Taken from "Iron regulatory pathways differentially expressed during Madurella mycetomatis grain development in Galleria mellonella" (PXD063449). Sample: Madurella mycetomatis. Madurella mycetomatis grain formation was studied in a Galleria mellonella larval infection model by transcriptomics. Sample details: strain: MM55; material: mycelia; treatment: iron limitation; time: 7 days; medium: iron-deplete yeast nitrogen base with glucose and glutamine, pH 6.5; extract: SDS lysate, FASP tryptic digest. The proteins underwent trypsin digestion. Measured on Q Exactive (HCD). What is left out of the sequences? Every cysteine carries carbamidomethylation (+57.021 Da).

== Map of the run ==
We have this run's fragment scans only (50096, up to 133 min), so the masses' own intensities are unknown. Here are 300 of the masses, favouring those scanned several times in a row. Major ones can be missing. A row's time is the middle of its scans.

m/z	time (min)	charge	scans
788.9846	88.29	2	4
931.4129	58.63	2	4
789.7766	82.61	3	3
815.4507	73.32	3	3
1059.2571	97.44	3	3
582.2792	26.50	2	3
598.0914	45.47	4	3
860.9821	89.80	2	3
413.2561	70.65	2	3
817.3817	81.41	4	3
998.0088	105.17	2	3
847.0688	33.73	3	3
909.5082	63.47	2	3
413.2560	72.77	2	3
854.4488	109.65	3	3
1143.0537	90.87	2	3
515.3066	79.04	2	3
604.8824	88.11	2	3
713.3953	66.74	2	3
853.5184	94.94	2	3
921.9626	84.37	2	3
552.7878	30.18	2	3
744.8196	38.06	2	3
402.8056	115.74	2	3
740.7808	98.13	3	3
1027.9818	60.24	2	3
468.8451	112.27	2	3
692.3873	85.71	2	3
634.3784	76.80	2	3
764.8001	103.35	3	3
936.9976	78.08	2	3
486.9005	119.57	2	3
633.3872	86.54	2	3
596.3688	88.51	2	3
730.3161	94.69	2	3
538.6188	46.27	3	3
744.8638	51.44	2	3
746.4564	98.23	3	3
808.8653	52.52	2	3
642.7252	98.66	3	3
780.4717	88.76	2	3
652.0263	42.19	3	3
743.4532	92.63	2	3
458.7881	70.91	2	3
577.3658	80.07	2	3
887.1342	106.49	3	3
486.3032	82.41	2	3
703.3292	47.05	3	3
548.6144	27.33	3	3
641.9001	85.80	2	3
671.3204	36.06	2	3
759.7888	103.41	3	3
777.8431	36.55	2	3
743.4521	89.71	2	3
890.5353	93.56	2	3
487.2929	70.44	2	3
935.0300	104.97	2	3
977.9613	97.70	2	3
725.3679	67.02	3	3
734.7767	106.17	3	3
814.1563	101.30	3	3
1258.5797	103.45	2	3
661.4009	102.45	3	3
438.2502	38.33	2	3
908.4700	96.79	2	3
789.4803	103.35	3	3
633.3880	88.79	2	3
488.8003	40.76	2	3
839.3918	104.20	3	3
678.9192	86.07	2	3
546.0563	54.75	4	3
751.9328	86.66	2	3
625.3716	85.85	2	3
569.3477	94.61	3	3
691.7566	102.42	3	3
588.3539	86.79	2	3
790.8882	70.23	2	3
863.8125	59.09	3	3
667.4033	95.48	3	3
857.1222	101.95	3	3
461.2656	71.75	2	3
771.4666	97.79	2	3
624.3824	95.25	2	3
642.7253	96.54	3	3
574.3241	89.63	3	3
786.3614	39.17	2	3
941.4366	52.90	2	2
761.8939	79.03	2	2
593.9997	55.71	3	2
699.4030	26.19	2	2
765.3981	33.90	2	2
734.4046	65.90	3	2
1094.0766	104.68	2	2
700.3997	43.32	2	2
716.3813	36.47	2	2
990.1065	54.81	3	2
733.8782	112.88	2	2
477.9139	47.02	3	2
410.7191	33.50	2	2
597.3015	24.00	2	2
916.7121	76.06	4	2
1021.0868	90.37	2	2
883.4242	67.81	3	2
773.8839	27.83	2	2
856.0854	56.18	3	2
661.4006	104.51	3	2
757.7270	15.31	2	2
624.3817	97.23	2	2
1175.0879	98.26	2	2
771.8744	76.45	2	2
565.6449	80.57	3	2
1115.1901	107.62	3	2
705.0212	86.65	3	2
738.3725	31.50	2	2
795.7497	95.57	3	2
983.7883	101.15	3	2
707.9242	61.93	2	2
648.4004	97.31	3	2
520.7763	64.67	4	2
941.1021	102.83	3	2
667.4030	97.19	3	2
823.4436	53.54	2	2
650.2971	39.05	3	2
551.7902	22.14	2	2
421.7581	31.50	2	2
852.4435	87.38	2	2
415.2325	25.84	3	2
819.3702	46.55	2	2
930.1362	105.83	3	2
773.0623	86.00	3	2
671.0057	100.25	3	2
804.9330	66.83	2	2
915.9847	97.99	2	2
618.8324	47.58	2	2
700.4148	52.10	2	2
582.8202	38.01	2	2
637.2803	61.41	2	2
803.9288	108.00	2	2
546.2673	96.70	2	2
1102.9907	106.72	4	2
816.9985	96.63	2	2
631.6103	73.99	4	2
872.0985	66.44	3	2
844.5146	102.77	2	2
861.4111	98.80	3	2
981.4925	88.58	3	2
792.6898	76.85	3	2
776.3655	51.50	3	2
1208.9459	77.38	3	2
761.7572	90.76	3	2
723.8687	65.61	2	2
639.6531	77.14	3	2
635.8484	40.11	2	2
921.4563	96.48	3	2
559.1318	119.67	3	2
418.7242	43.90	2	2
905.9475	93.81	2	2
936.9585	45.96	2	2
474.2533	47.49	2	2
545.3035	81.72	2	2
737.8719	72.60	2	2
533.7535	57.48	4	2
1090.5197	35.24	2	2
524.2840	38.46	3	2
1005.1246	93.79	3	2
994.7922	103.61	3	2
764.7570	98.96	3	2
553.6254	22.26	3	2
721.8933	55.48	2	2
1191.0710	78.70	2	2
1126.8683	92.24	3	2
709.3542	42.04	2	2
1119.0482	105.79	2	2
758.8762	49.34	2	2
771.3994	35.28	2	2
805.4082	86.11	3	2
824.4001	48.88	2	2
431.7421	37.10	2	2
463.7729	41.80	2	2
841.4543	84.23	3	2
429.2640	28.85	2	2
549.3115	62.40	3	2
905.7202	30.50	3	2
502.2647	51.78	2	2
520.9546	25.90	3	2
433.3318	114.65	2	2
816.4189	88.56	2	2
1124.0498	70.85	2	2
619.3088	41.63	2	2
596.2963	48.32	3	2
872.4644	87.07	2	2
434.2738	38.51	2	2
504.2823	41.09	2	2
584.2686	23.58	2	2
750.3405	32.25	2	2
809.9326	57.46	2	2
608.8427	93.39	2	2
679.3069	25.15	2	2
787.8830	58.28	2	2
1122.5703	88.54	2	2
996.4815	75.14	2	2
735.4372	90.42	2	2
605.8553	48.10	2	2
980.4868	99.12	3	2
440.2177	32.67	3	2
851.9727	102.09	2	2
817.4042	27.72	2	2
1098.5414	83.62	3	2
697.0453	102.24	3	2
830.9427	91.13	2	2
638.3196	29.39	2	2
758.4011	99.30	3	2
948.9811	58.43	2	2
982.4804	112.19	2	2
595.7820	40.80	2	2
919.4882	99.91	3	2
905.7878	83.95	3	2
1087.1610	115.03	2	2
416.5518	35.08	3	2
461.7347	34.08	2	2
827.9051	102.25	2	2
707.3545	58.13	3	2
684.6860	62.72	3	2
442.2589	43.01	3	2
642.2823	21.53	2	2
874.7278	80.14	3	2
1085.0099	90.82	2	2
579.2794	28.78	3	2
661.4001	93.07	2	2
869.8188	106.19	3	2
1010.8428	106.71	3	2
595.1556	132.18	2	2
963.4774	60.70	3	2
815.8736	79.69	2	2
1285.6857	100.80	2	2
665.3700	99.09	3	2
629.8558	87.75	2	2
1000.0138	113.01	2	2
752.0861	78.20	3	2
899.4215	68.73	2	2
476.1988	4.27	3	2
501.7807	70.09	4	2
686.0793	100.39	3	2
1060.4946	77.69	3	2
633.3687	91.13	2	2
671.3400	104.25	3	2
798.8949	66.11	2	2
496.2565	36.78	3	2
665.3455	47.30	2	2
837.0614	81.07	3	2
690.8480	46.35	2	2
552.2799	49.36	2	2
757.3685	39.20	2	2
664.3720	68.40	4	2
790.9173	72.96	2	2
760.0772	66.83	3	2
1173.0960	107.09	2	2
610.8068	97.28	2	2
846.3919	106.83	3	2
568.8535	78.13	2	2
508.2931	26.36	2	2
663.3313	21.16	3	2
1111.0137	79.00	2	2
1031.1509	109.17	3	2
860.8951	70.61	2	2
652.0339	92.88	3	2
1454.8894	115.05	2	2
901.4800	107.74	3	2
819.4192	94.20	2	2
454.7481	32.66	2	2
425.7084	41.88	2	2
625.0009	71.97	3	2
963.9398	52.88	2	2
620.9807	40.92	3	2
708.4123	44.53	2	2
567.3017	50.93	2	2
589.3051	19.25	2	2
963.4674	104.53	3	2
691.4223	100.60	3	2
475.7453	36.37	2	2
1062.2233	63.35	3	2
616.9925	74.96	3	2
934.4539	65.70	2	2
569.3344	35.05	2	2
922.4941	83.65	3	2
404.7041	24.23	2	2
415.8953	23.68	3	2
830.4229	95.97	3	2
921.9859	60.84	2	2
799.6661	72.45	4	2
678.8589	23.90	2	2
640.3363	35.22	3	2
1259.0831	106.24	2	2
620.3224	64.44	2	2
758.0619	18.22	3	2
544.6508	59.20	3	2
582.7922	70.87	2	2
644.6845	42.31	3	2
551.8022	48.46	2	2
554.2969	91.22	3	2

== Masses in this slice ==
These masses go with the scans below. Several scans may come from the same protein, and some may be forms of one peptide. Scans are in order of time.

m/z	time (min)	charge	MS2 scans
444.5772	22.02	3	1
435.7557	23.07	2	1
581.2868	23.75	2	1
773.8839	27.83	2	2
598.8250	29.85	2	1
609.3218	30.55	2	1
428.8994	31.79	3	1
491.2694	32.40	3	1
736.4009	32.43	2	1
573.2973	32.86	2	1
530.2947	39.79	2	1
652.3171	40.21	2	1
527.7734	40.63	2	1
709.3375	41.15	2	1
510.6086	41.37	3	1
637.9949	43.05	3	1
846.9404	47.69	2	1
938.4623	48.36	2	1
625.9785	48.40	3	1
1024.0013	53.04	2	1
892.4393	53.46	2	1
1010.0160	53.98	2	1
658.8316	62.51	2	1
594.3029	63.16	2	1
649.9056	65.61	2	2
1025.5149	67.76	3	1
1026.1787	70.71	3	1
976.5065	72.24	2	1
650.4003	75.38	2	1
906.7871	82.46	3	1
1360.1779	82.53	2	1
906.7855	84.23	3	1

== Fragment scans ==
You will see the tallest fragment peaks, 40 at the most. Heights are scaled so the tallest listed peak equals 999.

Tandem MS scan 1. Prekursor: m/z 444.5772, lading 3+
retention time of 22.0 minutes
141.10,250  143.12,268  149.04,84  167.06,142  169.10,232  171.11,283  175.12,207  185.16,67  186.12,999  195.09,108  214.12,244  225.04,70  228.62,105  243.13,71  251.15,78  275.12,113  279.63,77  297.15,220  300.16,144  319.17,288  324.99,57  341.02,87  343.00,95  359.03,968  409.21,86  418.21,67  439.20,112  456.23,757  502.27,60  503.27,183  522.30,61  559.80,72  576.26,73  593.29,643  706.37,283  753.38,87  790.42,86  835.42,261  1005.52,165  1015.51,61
Hits: {"NVIGLEIHHGSR": 0.99}
Protein: Large ribosomal subunit protein uL6 alpha-beta domain-containing protein (MMYC01_203019, A0A175W821)
Matched peaks:
143.12  int. IG-28
171.11  int. IG
175.12  y1
186.12  a2
195.09  int. HG
214.12  b2
228.62  y4^2
243.13  int. LE
251.15  int. IH
275.12  int. HH
297.15  y5^2
300.16  int. GLE
319.17  y3
409.21  y7-18^2
418.21  y7^2
439.20  y4-17
456.23  y4
503.27  y9^2
559.80  y10^2
576.26  y5-17
593.29  y5
706.37  y6
835.42  y7
1005.52  y9

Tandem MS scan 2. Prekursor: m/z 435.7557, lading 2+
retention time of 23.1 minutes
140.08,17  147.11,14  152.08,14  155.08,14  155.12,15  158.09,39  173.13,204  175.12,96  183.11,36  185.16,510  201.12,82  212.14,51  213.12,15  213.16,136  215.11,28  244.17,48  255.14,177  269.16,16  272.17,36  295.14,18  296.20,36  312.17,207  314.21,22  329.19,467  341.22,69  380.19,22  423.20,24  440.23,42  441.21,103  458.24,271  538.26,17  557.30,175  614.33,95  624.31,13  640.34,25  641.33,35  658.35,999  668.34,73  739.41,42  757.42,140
Hits: {"LVTVEGPR": 0.99}
Protein: Large ribosomal subunit protein uL6 alpha-beta domain-containing protein (MMYC01_203019, A0A175W821)
Matched peaks:
155.08  int. GP
158.09  y1-17
173.13  int. VT-28
175.12  y1
183.11  int. VT-18
185.16  a2
201.12  int. VT
213.16  b2
255.14  y2-17
272.17  y2
296.20  b3-18
312.17  y3-17
314.21  b3
329.19  y3
440.23  y4-18
441.21  y4-17
458.24  y4
557.30  y5
640.34  y6-18
641.33  y6-17
658.35  y6
739.41  y7-18
757.42  y7

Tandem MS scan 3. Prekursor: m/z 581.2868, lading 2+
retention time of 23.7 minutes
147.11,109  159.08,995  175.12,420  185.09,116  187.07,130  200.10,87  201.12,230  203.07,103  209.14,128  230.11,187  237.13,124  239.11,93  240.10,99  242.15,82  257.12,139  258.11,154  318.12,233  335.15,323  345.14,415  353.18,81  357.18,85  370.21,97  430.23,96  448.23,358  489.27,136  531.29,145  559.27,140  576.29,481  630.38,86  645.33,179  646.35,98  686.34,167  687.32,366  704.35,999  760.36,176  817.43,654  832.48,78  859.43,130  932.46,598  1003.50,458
Hits: {"SAADIQQICR": 0.99}
Protein: Large ribosomal subunit protein uL6 alpha-beta domain-containing protein (MMYC01_203019, A0A175W821)
Matched peaks:
159.08  b2
175.12  y1
187.07  int. AD
230.11  b3
242.15  int. IQ
257.12  int. QQ
258.11  int. AAD
318.12  y2-17
335.15  y2
345.14  b4
357.18  int. DIQ
370.21  int. IQQ
448.23  y3
559.27  y4-17
576.29  y4
687.32  y5-17
704.35  y5
817.43  y6
932.46  y7
1003.50  y8

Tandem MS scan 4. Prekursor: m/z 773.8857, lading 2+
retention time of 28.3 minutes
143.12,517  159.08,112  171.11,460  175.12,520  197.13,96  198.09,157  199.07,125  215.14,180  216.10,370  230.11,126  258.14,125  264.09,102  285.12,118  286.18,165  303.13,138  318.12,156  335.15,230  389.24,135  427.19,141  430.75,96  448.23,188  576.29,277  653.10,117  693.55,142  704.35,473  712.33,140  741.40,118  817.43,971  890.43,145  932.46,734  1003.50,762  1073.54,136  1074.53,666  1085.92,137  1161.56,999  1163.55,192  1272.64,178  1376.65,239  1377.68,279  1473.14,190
Against scan 3, this peptide measures about 385.20 Da heavier. Shared peaks include that scan's y1, y2, y3, y4, y5, y6, y7 and y8.
Hits: {"AVSQSAADIQQICR": 0.99}
Protein: Large ribosomal subunit protein uL6 alpha-beta domain-containing protein (MMYC01_203019, A0A175W821)
Matched peaks:
143.12  a2
159.08  int. SA
171.11  b2
175.12  y1
198.09  int. SQ-18
216.10  int. SQ
230.11  int. SAA
258.14  b3
285.12  int. SQS-18
303.13  int. SQS
318.12  y2-17
335.15  y2
448.23  y3
576.29  y4
704.35  y5
712.33  b8-18
817.43  y6
932.46  y7
1003.50  y8
1074.53  y9
1161.56  y10
1376.65  y12

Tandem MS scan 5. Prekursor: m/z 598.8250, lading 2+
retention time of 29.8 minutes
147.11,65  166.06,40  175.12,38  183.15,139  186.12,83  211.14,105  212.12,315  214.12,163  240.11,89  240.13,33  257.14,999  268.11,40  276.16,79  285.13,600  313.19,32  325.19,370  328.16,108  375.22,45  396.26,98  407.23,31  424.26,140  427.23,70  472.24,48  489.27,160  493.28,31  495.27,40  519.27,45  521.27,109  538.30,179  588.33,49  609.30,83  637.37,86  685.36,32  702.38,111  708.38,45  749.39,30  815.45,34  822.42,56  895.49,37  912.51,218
Hits: {"HFPINVNVEK": 0.99}
Protein: Large ribosomal subunit protein uL6 alpha-beta domain-containing protein (MMYC01_203019, A0A175W821)
Matched peaks:
147.11  y1
183.15  int. PI-28
186.12  int. NV-28
211.14  int. PI
214.12  int. NV
257.14  a2
276.16  y2
285.13  b2
313.19  int. VNV
325.19  int. PIN
328.16  int. NVN
375.22  y3
424.26  int. PINV
427.23  int. NVNV
472.24  y4-17
489.27  y4
495.27  b4
538.30  int. PINVN
588.33  y5
609.30  b5
637.37  int. PINVNV
685.36  y6-17
702.38  y6
708.38  b6
815.45  y7
822.42  b7
895.49  y8-17
912.51  y8

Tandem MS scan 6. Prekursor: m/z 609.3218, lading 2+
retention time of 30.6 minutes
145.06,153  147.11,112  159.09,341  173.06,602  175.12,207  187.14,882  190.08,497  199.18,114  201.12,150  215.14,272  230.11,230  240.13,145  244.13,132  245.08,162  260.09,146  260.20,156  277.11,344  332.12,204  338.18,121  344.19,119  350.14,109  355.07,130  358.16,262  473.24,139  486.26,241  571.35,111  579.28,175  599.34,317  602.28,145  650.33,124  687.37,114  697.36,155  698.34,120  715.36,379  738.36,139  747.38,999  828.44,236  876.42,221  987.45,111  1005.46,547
Hits: {"TQKDELILSGN": 0.99}
Protein: Large ribosomal subunit protein uL6 alpha-beta domain-containing protein (MMYC01_203019, A0A175W821)
Matched peaks:
173.06  y2-17
190.08  y2
230.11  b2
260.09  y3-17
277.11  y3
358.16  int. DEL
473.24  b4
486.26  y5-17
599.34  y6-17
602.28  b5
687.37  a6
697.36  b6-18
698.34  b6-17
715.36  b6
828.44  b7

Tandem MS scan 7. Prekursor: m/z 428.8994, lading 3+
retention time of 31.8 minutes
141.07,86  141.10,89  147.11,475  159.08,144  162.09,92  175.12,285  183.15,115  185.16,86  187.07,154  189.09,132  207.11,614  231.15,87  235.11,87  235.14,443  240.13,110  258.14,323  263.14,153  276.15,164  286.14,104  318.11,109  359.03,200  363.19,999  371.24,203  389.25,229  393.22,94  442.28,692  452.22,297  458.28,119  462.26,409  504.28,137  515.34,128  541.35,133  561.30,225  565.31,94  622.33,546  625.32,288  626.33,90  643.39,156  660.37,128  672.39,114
Hits: {"KFLDGVYVSEK": 0.99}
Protein: Large ribosomal subunit protein uL6 alpha-beta domain-containing protein (MMYC01_203019, A0A175W821)
Matched peaks:
147.11  y1
258.14  y2-18
276.15  y2
286.14  int. LDG
363.19  y3
371.24  b3-18
389.25  b3
462.26  y4
504.28  b4
561.30  b5
625.32  y5
660.37  b6

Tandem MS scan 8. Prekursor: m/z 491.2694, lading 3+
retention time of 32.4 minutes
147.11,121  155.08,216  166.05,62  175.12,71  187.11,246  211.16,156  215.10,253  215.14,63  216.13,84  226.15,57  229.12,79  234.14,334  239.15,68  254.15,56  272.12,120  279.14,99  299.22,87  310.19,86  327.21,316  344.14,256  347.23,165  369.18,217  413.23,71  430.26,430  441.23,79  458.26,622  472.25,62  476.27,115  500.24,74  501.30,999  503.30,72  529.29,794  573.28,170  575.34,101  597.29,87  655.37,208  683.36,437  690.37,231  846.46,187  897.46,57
Hits: {"RVAMAPGVDVEISK": 0.99}
Protein: Large ribosomal subunit protein uL6 alpha-beta domain-containing protein (MMYC01_203019, A0A175W821)
Matched peaks:
147.11  y1
155.08  int. PG
187.11  int. VD-28
215.10  int. VD
216.13  y2-18
229.12  int. VE
234.14  y2
239.15  b2-17
254.15  int. PGV
272.12  int. GVD
299.22  a3
310.19  b3-17
327.21  b3
344.14  int. DVE
347.23  y3
369.18  int. PGVD
430.26  a4
441.23  b4-17
458.26  b4
476.27  y4
501.30  a5
529.29  b5
575.34  y5
597.29  int. PGVDVE
655.37  a7
683.36  b7
690.37  y6
846.46  y8
897.46  b9

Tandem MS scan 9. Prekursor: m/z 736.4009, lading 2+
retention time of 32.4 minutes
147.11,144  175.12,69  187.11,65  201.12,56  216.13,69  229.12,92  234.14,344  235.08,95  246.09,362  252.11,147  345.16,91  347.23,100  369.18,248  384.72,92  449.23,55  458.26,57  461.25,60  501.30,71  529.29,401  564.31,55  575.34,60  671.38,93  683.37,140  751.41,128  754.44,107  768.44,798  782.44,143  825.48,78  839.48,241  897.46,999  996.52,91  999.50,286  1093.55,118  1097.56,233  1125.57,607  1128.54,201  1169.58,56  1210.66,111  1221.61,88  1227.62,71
Same neutral mass as scan 8, in a different charge state and at about the same time. Recurring here: scan 8's b4, b5, b7, b9, y1, y2, y3 and y5.
Hits: {"RVAMAPGVDVEISK": 0.99}
Protein: Large ribosomal subunit protein uL6 alpha-beta domain-containing protein (MMYC01_203019, A0A175W821)
Matched peaks:
147.11  y1
201.12  int. IS
216.13  y2-18
229.12  int. VE
234.14  y2
347.23  y3
369.18  int. PGVD
449.23  b9^2
458.26  b4
501.30  a5
529.29  b5
575.34  y5
683.37  b7
754.44  a8
782.44  b8
897.46  b9
996.52  b10
1125.57  b11
Another precursor seems to contribute: MNVECAPPLTNAR, 2+, precursor 736.85. Ions: y1 175.12, b2 246.09, b3 345.16, y6 671.38, y7 768.44, y8 839.48, y9 999.50, y11 1227.62

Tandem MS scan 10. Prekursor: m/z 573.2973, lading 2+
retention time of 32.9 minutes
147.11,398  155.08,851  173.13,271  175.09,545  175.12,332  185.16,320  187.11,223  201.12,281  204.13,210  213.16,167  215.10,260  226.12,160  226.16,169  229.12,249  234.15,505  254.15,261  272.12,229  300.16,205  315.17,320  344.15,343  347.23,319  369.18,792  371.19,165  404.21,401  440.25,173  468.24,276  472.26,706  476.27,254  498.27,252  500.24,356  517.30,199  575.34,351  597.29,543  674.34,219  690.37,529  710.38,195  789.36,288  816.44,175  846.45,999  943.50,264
Compared with scan 8, this peptide measures about 326.21 Da lighter. The peaks in common include scan 8's y1, y2, y3, y4, y5, y6 and y8.
Hits: {"MAPGVDVEISK": 0.99}
Protein: Large ribosomal subunit protein uL6 alpha-beta domain-containing protein (MMYC01_203019, A0A175W821)
Matched peaks:
147.11  y1
175.09  a2
226.12  int. APG
234.15  y2
254.15  int. PGV
272.12  int. GVD
344.15  int. DVE
347.23  y3
369.18  int. PGVD
371.19  int. GVDV
468.24  int. PGVDV
472.26  y9^2
476.27  y4
575.34  y5
597.29  int. PGVDVE
690.37  y6
846.45  y8

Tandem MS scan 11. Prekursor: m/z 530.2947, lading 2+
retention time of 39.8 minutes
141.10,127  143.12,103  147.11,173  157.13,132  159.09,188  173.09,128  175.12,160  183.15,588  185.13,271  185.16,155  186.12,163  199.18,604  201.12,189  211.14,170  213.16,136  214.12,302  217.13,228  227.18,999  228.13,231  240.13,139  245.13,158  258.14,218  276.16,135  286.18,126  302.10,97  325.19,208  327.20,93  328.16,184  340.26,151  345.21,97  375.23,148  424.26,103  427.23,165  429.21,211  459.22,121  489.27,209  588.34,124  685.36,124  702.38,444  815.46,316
Relative to scan 5, the neutral mass is about 137.06 Da lighter. The peaks in common include scan 5's y1, y2, y3, y4, y5, y6 and y7.
Hits: {"FPINVNVEK": 0.99}
Protein: Large ribosomal subunit protein uL6 alpha-beta domain-containing protein (MMYC01_203019, A0A175W821)
Matched peaks:
147.11  y1
217.13  a2
245.13  b2
258.14  y2-18
276.16  y2
325.19  int. PIN
327.20  int. INV
328.16  int. NVN
375.23  y3
424.26  int. PINV
427.23  int. NVNV
489.27  y4
588.34  y5
702.38  y6
815.46  y7

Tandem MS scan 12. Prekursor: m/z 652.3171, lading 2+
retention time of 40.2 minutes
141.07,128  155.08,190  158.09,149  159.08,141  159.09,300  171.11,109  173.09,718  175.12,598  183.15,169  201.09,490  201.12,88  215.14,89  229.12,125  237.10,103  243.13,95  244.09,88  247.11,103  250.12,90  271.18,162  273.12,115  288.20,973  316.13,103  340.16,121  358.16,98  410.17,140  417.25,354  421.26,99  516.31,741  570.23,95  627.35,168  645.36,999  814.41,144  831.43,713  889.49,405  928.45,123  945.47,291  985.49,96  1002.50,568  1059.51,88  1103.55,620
Hits: {"AETGNWEVEIR": 0.99}
Protein: Large ribosomal subunit protein uL6 alpha-beta domain-containing protein (MMYC01_203019, A0A175W821)
Matched peaks:
141.07  int. TG-18
158.09  y1-17
159.08  int. TG
159.09  imm W
173.09  a2
175.12  y1
201.09  b2
201.12  int. EV-28
215.14  int. EI-28
229.12  int. EV
243.13  int. EI
271.18  y2-17
273.12  int. TGN
288.20  y2
316.13  int. WE
358.16  int. EVE
417.25  y3
516.31  y4
627.35  y5-18
645.36  y5
814.41  y6-17
831.43  y6
928.45  y7-17
945.47  y7
1002.50  y8
1103.55  y9

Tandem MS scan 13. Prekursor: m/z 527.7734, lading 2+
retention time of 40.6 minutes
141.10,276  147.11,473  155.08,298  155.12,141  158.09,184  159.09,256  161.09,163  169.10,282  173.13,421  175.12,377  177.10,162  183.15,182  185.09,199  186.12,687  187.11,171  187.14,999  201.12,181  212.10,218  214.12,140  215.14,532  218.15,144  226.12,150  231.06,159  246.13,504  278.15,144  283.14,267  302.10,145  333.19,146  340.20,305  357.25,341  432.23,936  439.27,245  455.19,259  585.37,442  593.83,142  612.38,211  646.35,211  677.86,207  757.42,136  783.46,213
Hits: {"NVVFYPGMK": 0.95}
Protein: COP9 signalosome complex subunit 3 (MMYC01_202964, A0A175WDR9)
Matched peaks:
147.11  y1
186.12  a2
214.12  b2
278.15  y2
432.23  y4

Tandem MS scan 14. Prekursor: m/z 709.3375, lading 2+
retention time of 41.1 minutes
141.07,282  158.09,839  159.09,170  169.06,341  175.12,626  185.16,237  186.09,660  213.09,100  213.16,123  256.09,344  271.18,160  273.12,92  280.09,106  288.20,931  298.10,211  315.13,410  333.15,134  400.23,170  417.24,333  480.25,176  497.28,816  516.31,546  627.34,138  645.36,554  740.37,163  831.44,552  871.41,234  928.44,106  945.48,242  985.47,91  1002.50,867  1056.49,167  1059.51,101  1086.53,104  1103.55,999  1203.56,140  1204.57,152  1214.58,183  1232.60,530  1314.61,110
Relative to scan 12, the neutral mass is about 114.04 Da heavier. Recurring here: scan 12's y2, y3, y4, y5, y6, y7, y8 and y9. Shifted by that mass: scan 12's b2 to 315.13 (b3 here).
Hits: {"NAETGNWEVEIR": 0.99}
Protein: Large ribosomal subunit protein uL6 alpha-beta domain-containing protein (MMYC01_203019, A0A175W821)
Matched peaks:
158.09  a2
159.09  imm W
169.06  b2-17
175.12  y1
186.09  b2
271.18  y2-17
273.12  int. TGN
288.20  y2
298.10  b3-17
315.13  b3
417.24  y3
516.31  y4
627.34  y5-18
645.36  y5
831.44  y6
928.44  y7-17
945.48  y7
985.47  y8-17
1002.50  y8
1086.53  y9-17
1103.55  y9
1214.58  y10-18
1232.60  y10

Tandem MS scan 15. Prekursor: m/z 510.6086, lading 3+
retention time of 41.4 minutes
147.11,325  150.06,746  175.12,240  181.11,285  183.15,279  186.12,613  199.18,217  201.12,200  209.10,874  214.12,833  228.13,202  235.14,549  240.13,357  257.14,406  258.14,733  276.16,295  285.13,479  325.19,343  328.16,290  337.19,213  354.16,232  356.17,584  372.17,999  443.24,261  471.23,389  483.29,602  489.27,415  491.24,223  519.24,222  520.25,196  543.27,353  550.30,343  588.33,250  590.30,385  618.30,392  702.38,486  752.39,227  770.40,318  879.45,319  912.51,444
Against scan 5, the neutral mass is about 333.17 Da heavier. Recurring here: scan 5's y1, y2, y4, y5, y6 and y8. Shifted by that mass: scan 5's b2 to 618.30 (b5 here).
Hits: {"VYAHFPINVNVEK": 0.99}
Protein: Large ribosomal subunit protein uL6 alpha-beta domain-containing protein (MMYC01_203019, A0A175W821)
Matched peaks:
147.11  y1
235.14  a2
258.14  y2-18
276.16  y2
325.19  int. PIN
328.16  int. NVN
356.17  int. AHF
372.17  int. YAH
443.24  a4
471.23  b4
489.27  y4
519.24  int. YAHF
588.33  y5
590.30  a5
618.30  b5
702.38  y6
912.51  y8

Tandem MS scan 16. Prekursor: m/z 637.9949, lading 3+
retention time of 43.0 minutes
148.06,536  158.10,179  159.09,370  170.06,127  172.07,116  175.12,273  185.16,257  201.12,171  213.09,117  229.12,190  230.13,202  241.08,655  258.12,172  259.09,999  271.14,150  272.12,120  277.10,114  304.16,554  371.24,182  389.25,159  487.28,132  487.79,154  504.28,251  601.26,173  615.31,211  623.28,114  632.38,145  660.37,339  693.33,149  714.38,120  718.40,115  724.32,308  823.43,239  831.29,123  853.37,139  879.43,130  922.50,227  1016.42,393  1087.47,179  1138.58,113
Against scan 7, this peptide measures about 627.29 Da heavier. The peaks in common include scan 7's b3, b4 and b6.
Hits: {"KFLDGVYVSEKGNVVEE": 0.99}
Protein: Large ribosomal subunit protein uL6 alpha-beta domain-containing protein (MMYC01_203019, A0A175W821)
Matched peaks:
148.06  y1
259.09  y2-18
271.14  int. GNV
272.12  int. DGV
277.10  y2
371.24  b3-18
389.25  b3
504.28  b4
632.38  a6
660.37  b6
823.43  b7
922.50  b8
1138.58  b10

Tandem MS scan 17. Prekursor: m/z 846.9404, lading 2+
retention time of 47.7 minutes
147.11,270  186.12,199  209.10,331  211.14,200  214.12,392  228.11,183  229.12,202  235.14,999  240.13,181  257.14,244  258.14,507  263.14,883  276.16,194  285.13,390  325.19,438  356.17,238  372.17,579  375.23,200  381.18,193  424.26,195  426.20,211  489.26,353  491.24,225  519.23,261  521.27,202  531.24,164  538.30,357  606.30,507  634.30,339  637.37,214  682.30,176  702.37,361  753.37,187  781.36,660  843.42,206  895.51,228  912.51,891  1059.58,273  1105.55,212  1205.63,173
Against scan 15, this peptide measures about 163.06 Da heavier. Recurring here: that scan's y1, y2, y4, y6 and y8. Shifted by that mass: that scan's b4 to 634.30 (b5 here), b5 to 781.36 (b6 here).
Hits: {"YVYAHFPINVNVEK": 0.99}
Protein: Large ribosomal subunit protein uL6 alpha-beta domain-containing protein (MMYC01_203019, A0A175W821)
Matched peaks:
147.11  y1
186.12  int. NV-28
209.10  int. AH
211.14  int. PI
214.12  int. NV
229.12  int. VE
235.14  a2
257.14  int. HF-28
258.14  y2-18
263.14  b2
276.16  y2
285.13  int. HF
325.19  int. PIN
356.17  int. AHF
372.17  int. YAH
375.23  y3
424.26  int. PINV
426.20  b3
489.26  y4
519.23  int. YAHF
538.30  int. PINVN
606.30  a5
634.30  b5
637.37  int. PINVNV
702.37  y6
753.37  a6
781.36  b6
895.51  y8-17
912.51  y8
1059.58  y9
1105.55  b9

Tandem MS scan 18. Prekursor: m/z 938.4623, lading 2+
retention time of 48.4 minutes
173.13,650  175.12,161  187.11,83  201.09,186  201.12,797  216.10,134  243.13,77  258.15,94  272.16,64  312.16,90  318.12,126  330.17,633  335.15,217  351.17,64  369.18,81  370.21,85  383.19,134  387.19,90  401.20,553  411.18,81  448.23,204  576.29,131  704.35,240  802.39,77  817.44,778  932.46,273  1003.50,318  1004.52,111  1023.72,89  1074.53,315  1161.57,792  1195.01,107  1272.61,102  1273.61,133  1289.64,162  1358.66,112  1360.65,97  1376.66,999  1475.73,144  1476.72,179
Against scan 4, this peptide measures about 329.15 Da heavier. Recurring here: scan 4's y4, y5, y6, y7, y8, y9, y10 and y12.
Hits: {"SLEAVSQSAADIQQICR": 0.99}
Protein: Large ribosomal subunit protein uL6 alpha-beta domain-containing protein (MMYC01_203019, A0A175W821)
Matched peaks:
173.13  a2
175.12  y1
187.11  int. VS
201.09  int. EA
201.12  b2
216.10  int. SQ
243.13  int. LE
258.15  int. AVS
312.16  b3-18
318.12  y2-17
330.17  b3
335.15  y2
370.21  int. IQQ
383.19  b4-18
387.19  int. EAVS
401.20  b4
448.23  y3
576.29  y4
704.35  y5
802.39  b8
817.44  y6
932.46  y7
1003.50  y8
1074.53  y9
1161.57  y10
1272.61  y11-17
1273.61  y11-17+i
1289.64  y11
1358.66  y12-18
1376.66  y12
1475.73  y13

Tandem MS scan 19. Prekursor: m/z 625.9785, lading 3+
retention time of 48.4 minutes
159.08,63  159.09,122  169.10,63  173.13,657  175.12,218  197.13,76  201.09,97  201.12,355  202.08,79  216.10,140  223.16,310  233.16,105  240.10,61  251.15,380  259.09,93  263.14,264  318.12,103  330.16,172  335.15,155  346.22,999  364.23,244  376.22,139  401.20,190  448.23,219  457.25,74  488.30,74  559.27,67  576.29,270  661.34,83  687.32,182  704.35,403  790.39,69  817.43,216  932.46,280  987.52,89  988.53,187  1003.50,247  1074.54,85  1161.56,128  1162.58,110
The same neutral mass as scan 18, in a different charge state and at about the same time. The peaks in common include that scan's y3, y4, y5, y6, y7, y8, y9 and y10.
Hits: {"SLEAVSQSAADIQQICR": 0.99}
Protein: Large ribosomal subunit protein uL6 alpha-beta domain-containing protein (MMYC01_203019, A0A175W821)
Matched peaks:
159.08  int. SA
173.13  a2
175.12  y1
201.09  int. EA
201.12  b2
216.10  int. SQ
318.12  y2-17
330.16  b3
335.15  y2
401.20  b4
448.23  y3
559.27  y4-17
576.29  y4
687.32  y5-17
704.35  y5
817.43  y6
932.46  y7
1003.50  y8
1074.54  y9
1161.56  y10

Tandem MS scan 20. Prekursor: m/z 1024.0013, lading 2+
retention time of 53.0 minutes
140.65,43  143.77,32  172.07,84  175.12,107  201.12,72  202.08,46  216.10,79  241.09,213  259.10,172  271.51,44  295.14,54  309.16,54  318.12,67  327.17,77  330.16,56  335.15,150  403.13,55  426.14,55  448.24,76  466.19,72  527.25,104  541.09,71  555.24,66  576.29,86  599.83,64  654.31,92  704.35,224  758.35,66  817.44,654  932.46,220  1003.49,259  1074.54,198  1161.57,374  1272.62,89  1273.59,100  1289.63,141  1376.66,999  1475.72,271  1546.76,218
Relative to scan 19, the neutral mass is about 171.07 Da heavier. Shared peaks include scan 19's y3, y4, y5, y6, y7, y8, y9 and y10.
Hits: {"GNSLEAVSQSAADIQQICR": 0.99}
Protein: Large ribosomal subunit protein uL6 alpha-beta domain-containing protein (MMYC01_203019, A0A175W821)
Matched peaks:
172.07  b2
175.12  y1
201.12  int. SL
202.08  int. NS
216.10  int. SQ
241.09  b3-18
259.10  b3
318.12  y2-17
330.16  int. SLE
335.15  y2
448.24  y3
555.24  b6-17
576.29  y4
654.31  b7-17
704.35  y5
817.44  y6
932.46  y7
1003.49  y8
1074.54  y9
1161.57  y10
1289.63  y11
1376.66  y12
1475.72  y13
1546.76  y14

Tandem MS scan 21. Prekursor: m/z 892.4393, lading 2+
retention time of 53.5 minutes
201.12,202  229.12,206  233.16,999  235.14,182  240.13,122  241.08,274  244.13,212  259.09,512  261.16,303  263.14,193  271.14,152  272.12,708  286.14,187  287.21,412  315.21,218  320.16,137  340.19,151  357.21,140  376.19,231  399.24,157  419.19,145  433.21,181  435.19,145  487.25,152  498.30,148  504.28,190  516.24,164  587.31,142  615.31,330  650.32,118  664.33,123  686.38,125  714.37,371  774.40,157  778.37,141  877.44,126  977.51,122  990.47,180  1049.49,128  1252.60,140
Hits: {"FLDGVYVSEKGNVVEE": 0.90}
Protein: Large ribosomal subunit protein uL6 alpha-beta domain-containing protein (MMYC01_203019, A0A175W821)
Matched peaks:
233.16  a2
259.09  y2-18
261.16  b2
271.14  int. GNV
272.12  int. DGV
286.14  int. LDG
320.16  int. GVY
376.19  b3
399.24  int. KGNV
433.21  b4
435.19  int. DGVY
774.40  y7
990.47  y9
1252.60  y11

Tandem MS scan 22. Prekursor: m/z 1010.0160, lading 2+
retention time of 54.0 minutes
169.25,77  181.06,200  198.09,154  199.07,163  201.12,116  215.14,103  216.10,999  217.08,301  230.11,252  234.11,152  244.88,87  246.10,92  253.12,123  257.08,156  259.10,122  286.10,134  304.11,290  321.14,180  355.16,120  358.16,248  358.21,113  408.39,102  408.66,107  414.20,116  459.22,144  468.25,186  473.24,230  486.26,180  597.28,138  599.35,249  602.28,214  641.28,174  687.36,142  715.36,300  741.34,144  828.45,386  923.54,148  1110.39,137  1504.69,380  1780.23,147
Against scan 6, this peptide measures about 801.39 Da heavier. Recurring here: that scan's b2, b4, b5, b6 and b7.
Hits: {"TQKDELILSGNSLEAVSQS": 0.90}
Protein: Large ribosomal subunit protein uL6 alpha-beta domain-containing protein (MMYC01_203019, A0A175W821)
Matched peaks:
201.12  int. LS
216.10  y2-18
217.08  y2-17
230.11  b2
234.11  y2
259.10  int. SGN
304.11  y3-17
321.14  y3
358.16  int. DEL
358.21  b3
473.24  b4
486.26  int. KDEL
602.28  b5
687.36  a6
715.36  b6
828.45  b7

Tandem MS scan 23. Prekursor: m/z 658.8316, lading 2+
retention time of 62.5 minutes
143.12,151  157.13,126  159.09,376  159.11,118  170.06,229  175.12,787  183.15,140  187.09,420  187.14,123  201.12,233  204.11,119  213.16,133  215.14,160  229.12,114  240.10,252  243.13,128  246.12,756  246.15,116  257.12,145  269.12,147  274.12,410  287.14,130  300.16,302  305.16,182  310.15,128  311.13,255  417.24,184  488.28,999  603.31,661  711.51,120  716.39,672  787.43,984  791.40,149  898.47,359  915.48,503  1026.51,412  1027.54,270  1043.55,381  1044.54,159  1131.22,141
Hits: {"SWQQALDALER": 0.99}
Protein: COP9 signalosome complex subunit 3 (MMYC01_202964, A0A175WDR9)
Matched peaks:
159.09  imm W
175.12  y1
201.12  int. LD-28
215.14  int. LE-28
229.12  int. LD
243.13  int. LE
246.12  a2
257.12  int. QQ
274.12  b2
287.14  y2-17
300.16  int. ALD
417.24  y3
488.28  y4
603.31  y5
716.39  y6
787.43  y7
898.47  y8-17
915.48  y8
1026.51  y9-17
1043.55  y9

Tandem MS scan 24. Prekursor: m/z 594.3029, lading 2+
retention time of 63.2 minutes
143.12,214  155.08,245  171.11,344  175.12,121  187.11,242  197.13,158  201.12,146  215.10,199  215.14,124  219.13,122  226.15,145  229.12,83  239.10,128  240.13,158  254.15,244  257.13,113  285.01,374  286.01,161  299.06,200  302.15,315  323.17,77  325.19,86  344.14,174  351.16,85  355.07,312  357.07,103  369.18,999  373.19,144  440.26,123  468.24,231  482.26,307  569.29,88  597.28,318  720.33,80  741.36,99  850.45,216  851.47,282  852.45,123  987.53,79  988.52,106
Hits: {"VAMAPGVDVEIS": 0.85}
Protein: Large ribosomal subunit protein uL6 alpha-beta domain-containing protein (MMYC01_203019, A0A175W821)
Matched peaks:
143.12  a2
171.11  b2
201.12  y2-18
219.13  y2
302.15  b3
373.19  b4
741.36  b8

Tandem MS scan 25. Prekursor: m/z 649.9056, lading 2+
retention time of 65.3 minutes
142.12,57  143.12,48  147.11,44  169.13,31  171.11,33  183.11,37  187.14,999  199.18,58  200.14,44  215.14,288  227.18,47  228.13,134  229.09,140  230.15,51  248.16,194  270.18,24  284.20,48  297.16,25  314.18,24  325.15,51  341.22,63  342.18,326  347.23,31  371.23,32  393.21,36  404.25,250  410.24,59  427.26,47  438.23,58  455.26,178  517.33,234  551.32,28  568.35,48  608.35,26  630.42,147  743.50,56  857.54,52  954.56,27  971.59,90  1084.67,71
Hits: {"TIINNLIIGVTK": 0.99}
Protein: Large ribosomal subunit protein uL6 alpha-beta domain-containing protein (MMYC01_203019, A0A175W821)
Matched peaks:
143.12  int. IG-28
147.11  y1
171.11  int. IG
187.14  a2
199.18  int. II-28
200.14  int. IN-28
215.14  b2
227.18  int. II
228.13  int. IN
229.09  int. NN
230.15  y2-18
248.16  y2
270.18  int. IGV
284.20  int. IIG
341.22  int. IIN
342.18  int. INN
347.23  y3
371.23  int. IGVT
404.25  y4
455.26  int. IINN
517.33  y5
630.42  y6
743.50  y7
857.54  y8
954.56  y9-17
971.59  y9
1084.67  y10

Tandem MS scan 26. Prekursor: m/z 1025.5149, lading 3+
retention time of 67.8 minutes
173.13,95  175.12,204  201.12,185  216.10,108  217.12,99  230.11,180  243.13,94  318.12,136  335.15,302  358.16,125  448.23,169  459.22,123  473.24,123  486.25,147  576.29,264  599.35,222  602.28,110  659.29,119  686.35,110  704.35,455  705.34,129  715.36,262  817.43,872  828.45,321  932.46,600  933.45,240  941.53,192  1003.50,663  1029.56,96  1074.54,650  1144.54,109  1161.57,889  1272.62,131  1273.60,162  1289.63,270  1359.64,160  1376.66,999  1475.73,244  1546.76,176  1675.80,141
Relative to scan 20, this peptide measures about 1027.53 Da heavier. The peaks in common include that scan's y7, y8, y9, y10, y11, y12, y13 and y14.
Hits: {"TQKDELILSGNSLEAVSQSAADIQQICR": 0.99}
Protein: Large ribosomal subunit protein uL6 alpha-beta domain-containing protein (MMYC01_203019, A0A175W821)
Matched peaks:
173.13  int. LS-28
175.12  y1
201.12  int. LS
216.10  int. SQ
230.11  b2
243.13  int. EL
318.12  y2-17
335.15  y2
358.16  int. DEL
448.23  y3
473.24  b4
486.25  int. KDEL
576.29  y4
602.28  b5
704.35  y5
715.36  b6
817.43  y6
828.45  b7
932.46  y7
941.53  b8
1003.50  y8
1074.54  y9
1144.54  y10-17
1161.57  y10
1289.63  y11
1359.64  y12-17
1376.66  y12
1475.73  y13
1546.76  y14
1675.80  y15

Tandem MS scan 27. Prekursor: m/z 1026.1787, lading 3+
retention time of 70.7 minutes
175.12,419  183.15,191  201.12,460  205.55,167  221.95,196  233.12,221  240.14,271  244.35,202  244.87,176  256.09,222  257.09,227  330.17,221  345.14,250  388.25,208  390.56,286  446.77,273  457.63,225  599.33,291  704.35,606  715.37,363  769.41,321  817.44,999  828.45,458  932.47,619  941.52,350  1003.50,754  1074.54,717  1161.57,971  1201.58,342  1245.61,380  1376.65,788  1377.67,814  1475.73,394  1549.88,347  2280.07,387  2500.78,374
Hits: {"TQKDELILSGN[Deamidated]SLEAVSQSAADIQQICR picked at isotope +1": 0.85}
Protein: Large ribosomal subunit protein uL6 alpha-beta domain-containing protein (MMYC01_203019, A0A175W821)
Matched peaks:
175.12  y1
201.12  int. LS
330.17  int. SLE
345.14  int. SAAD
704.35  y5
715.37  b6
817.44  y6
828.45  b7
932.47  y7
941.52  b8
1003.50  y8
1074.54  y9
1161.57  y10
1376.65  y12
1377.67  y12+i
1475.73  y13

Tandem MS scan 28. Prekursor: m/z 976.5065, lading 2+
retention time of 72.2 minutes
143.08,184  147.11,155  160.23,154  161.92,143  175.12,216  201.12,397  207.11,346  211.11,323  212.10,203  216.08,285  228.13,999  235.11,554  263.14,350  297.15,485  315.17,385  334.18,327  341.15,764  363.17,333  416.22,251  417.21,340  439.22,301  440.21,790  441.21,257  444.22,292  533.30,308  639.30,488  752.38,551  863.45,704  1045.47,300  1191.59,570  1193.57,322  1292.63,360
Hits: {"VQSFVVTPNEVLAEYEK": 0.99}
Protein: Isoflavone reductase P3 (MMYC01_207410, A0A175VYV8)
Matched peaks:
147.11  y1
211.11  b2-17
228.13  b2
297.15  b3-18
315.17  b3
334.18  int. SFV
341.15  int. PNE
363.17  int. QSF
439.22  y3
440.21  int. PNEV
444.22  b4-18
639.30  y5
752.38  y6
1191.59  y10
1292.63  y11

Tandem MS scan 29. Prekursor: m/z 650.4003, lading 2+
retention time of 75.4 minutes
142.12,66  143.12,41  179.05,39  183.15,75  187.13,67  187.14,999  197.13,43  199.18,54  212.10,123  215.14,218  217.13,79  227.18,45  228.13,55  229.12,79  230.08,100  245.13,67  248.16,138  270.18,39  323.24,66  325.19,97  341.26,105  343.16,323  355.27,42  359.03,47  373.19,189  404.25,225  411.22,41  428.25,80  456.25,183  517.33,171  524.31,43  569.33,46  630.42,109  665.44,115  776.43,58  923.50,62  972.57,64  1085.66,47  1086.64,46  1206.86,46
Relative to scan 25, the neutral mass is about 0.99 Da heavier. Shared peaks include scan 25's b2, y2, y4, y5 and y6. Shifted by that mass: that scan's y9 to 972.57, y10 to 1085.66.
Hits: {"TIIN[Deamidated]NLIIGVTK": 0.60, "TIINN[Deamidated]LIIGVTK": 0.40}
The site of the modification is ambiguous.
Protein: Large ribosomal subunit protein uL6 alpha-beta domain-containing protein (MMYC01_203019, A0A175W821)
Matched peaks for the leading candidate:
187.14  a2
197.13  b2-18
199.18  int. II-28
215.14  b2
227.18  int. II
228.13  int. NL
229.12  int. IN[Deamidated]
230.08  int. N[Deamidated]N
248.16  y2
270.18  int. IGV
343.16  int. IN[Deamidated]N
404.25  y4
456.25  int. IIN[Deamidated]N
517.33  y5
630.42  y6
972.57  y9
1085.66  y10

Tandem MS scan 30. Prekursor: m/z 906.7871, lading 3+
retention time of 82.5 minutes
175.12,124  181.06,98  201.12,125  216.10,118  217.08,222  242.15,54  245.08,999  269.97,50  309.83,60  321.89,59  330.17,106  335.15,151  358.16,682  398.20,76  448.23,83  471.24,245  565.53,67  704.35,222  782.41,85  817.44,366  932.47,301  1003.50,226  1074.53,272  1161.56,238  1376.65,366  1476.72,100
Hits: {"DELILSGNSLEAVSQSAADIQQICR picked at isotope +1": 0.99}
Protein: Large ribosomal subunit protein uL6 alpha-beta domain-containing protein (MMYC01_203019, A0A175W821)
Matched peaks:
175.12  y1
201.12  int. LS
216.10  int. SQ
217.08  a2
242.15  int. IQ
245.08  b2
330.17  a3
335.15  y2
358.16  b3
448.23  y3
471.24  b4
704.35  y5
817.44  y6
932.47  y7
1003.50  y8
1074.53  y9
1161.56  y10
1376.65  y12

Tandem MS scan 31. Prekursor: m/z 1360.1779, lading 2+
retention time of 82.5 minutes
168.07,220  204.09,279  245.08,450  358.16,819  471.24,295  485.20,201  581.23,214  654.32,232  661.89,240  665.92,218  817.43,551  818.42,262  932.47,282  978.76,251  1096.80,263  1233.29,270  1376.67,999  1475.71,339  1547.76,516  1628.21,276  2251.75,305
Hits: {"DELILSGNSLEAVSQSAADIQQICR picked at isotope +2": 0.90}
Protein: Large ribosomal subunit protein uL6 alpha-beta domain-containing protein (MMYC01_203019, A0A175W821)
Matched peaks:
245.08  b2
358.16  b3
471.24  b4
817.43  y6
932.47  y7
1376.67  y12
1475.71  y13

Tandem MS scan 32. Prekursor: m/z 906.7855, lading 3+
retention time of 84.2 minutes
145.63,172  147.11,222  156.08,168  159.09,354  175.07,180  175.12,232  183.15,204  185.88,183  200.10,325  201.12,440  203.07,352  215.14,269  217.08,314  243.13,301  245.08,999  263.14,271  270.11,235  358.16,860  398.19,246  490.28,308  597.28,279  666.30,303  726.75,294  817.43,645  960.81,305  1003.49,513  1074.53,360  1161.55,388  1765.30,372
Hits: {"DELILSGNSLEAVSQSAADIQQICR picked at isotope +1": 0.90}
Protein: Large ribosomal subunit protein uL6 alpha-beta domain-containing protein (MMYC01_203019, A0A175W821)
Matched peaks:
175.12  y1
201.12  int. LS
215.14  int. EL-28
217.08  a2
243.13  int. EL
245.08  b2
358.16  b3
817.43  y6
1003.49  y8
1074.53  y9
1161.55  y10

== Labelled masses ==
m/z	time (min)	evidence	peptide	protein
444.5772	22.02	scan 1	NVIGLEIHHGSR	Large ribosomal subunit protein uL6 alpha-beta domain-containing protein (A0A175W821)
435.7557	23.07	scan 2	LVTVEGPR	Large ribosomal subunit protein uL6 alpha-beta domain-containing protein (A0A175W821)
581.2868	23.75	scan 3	SAADIQQICR	Large ribosomal subunit protein uL6 alpha-beta domain-containing protein (A0A175W821)
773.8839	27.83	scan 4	AVSQSAADIQQICR	Large ribosomal subunit protein uL6 alpha-beta domain-containing protein (A0A175W821)
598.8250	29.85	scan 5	HFPINVNVEK	Large ribosomal subunit protein uL6 alpha-beta domain-containing protein (A0A175W821)
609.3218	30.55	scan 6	TQKDELILSGN	Large ribosomal subunit protein uL6 alpha-beta domain-containing protein (A0A175W821)
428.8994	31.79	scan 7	KFLDGVYVSEK	Large ribosomal subunit protein uL6 alpha-beta domain-containing protein (A0A175W821)
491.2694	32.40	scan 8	RVAMAPGVDVEISK	Large ribosomal subunit protein uL6 alpha-beta domain-containing protein (A0A175W821)
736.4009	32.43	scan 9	RVAMAPGVDVEISK	Large ribosomal subunit protein uL6 alpha-beta domain-containing protein (A0A175W821)
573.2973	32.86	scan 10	MAPGVDVEISK	Large ribosomal subunit protein uL6 alpha-beta domain-containing protein (A0A175W821)
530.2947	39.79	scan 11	FPINVNVEK	Large ribosomal subunit protein uL6 alpha-beta domain-containing protein (A0A175W821)
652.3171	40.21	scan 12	AETGNWEVEIR	Large ribosomal subunit protein uL6 alpha-beta domain-containing protein (A0A175W821)
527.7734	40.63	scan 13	NVVFYPGMK	COP9 signalosome complex subunit 3 (A0A175WDR9)
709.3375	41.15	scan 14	NAETGNWEVEIR	Large ribosomal subunit protein uL6 alpha-beta domain-containing protein (A0A175W821)
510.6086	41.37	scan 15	VYAHFPINVNVEK	Large ribosomal subunit protein uL6 alpha-beta domain-containing protein (A0A175W821)
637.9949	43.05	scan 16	KFLDGVYVSEKGNVVEE	Large ribosomal subunit protein uL6 alpha-beta domain-containing protein (A0A175W821)
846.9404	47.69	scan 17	YVYAHFPINVNVEK	Large ribosomal subunit protein uL6 alpha-beta domain-containing protein (A0A175W821)
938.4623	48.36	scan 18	SLEAVSQSAADIQQICR	Large ribosomal subunit protein uL6 alpha-beta domain-containing protein (A0A175W821)
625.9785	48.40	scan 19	SLEAVSQSAADIQQICR	Large ribosomal subunit protein uL6 alpha-beta domain-containing protein (A0A175W821)
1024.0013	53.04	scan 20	GNSLEAVSQSAADIQQICR	Large ribosomal subunit protein uL6 alpha-beta domain-containing protein (A0A175W821)
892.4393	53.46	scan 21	FLDGVYVSEKGNVVEE	Large ribosomal subunit protein uL6 alpha-beta domain-containing protein (A0A175W821)
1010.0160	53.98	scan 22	TQKDELILSGNSLEAVSQS	Large ribosomal subunit protein uL6 alpha-beta domain-containing protein (A0A175W821)
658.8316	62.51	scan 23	SWQQALDALER	COP9 signalosome complex subunit 3 (A0A175WDR9)
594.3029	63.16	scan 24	VAMAPGVDVEIS	Large ribosomal subunit protein uL6 alpha-beta domain-containing protein (A0A175W821)
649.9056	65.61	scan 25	TIINNLIIGVTK	Large ribosomal subunit protein uL6 alpha-beta domain-containing protein (A0A175W821)
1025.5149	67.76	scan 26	TQKDELILSGNSLEAVSQSAADIQQICR	Large ribosomal subunit protein uL6 alpha-beta domain-containing protein (A0A175W821)
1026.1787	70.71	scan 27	TQKDELILSGN[Deamidated]SLEAVSQSAADIQQICR picked at isotope +1	Large ribosomal subunit protein uL6 alpha-beta domain-containing protein (A0A175W821)
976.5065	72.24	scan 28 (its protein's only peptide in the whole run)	VQSFVVTPNEVLAEYEK	Isoflavone reductase P3 (A0A175VYV8) (rests on one peptide)
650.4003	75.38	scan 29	TIIN[Deamidated]NLIIGVTK (site uncertain)	Large ribosomal subunit protein uL6 alpha-beta domain-containing protein (A0A175W821)
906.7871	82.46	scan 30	DELILSGNSLEAVSQSAADIQQICR picked at isotope +1	Large ribosomal subunit protein uL6 alpha-beta domain-containing protein (A0A175W821)
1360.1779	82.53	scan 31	DELILSGNSLEAVSQSAADIQQICR picked at isotope +2	Large ribosomal subunit protein uL6 alpha-beta domain-containing protein (A0A175W821)
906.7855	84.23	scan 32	DELILSGNSLEAVSQSAADIQQICR picked at isotope +1	Large ribosomal subunit protein uL6 alpha-beta domain-containing protein (A0A175W821)

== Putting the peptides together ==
- Scans 1, 2, 3, 4, 5, 6, 7, 8, 9, 10, 11, 12, 14, 15, 16, 17, 18, 19, 20, 21, 22, 24, 25, 26, 27, 29, 30, 31 and 32: 23 peptides of Large ribosomal subunit protein uL6 alpha-beta domain-containing protein (MMYC01_203019, A0A175W821). These scans cover residues 75-82, 102-113, 124-135, 143-168, 178-219 and 227-243 of its 243 residues.
- Scans 13 and 23: 2 peptides of COP9 signalosome complex subunit 3 (MMYC01_202964, A0A175WDR9). These scans cover residues 167-175 and 225-235 of its 486 residues.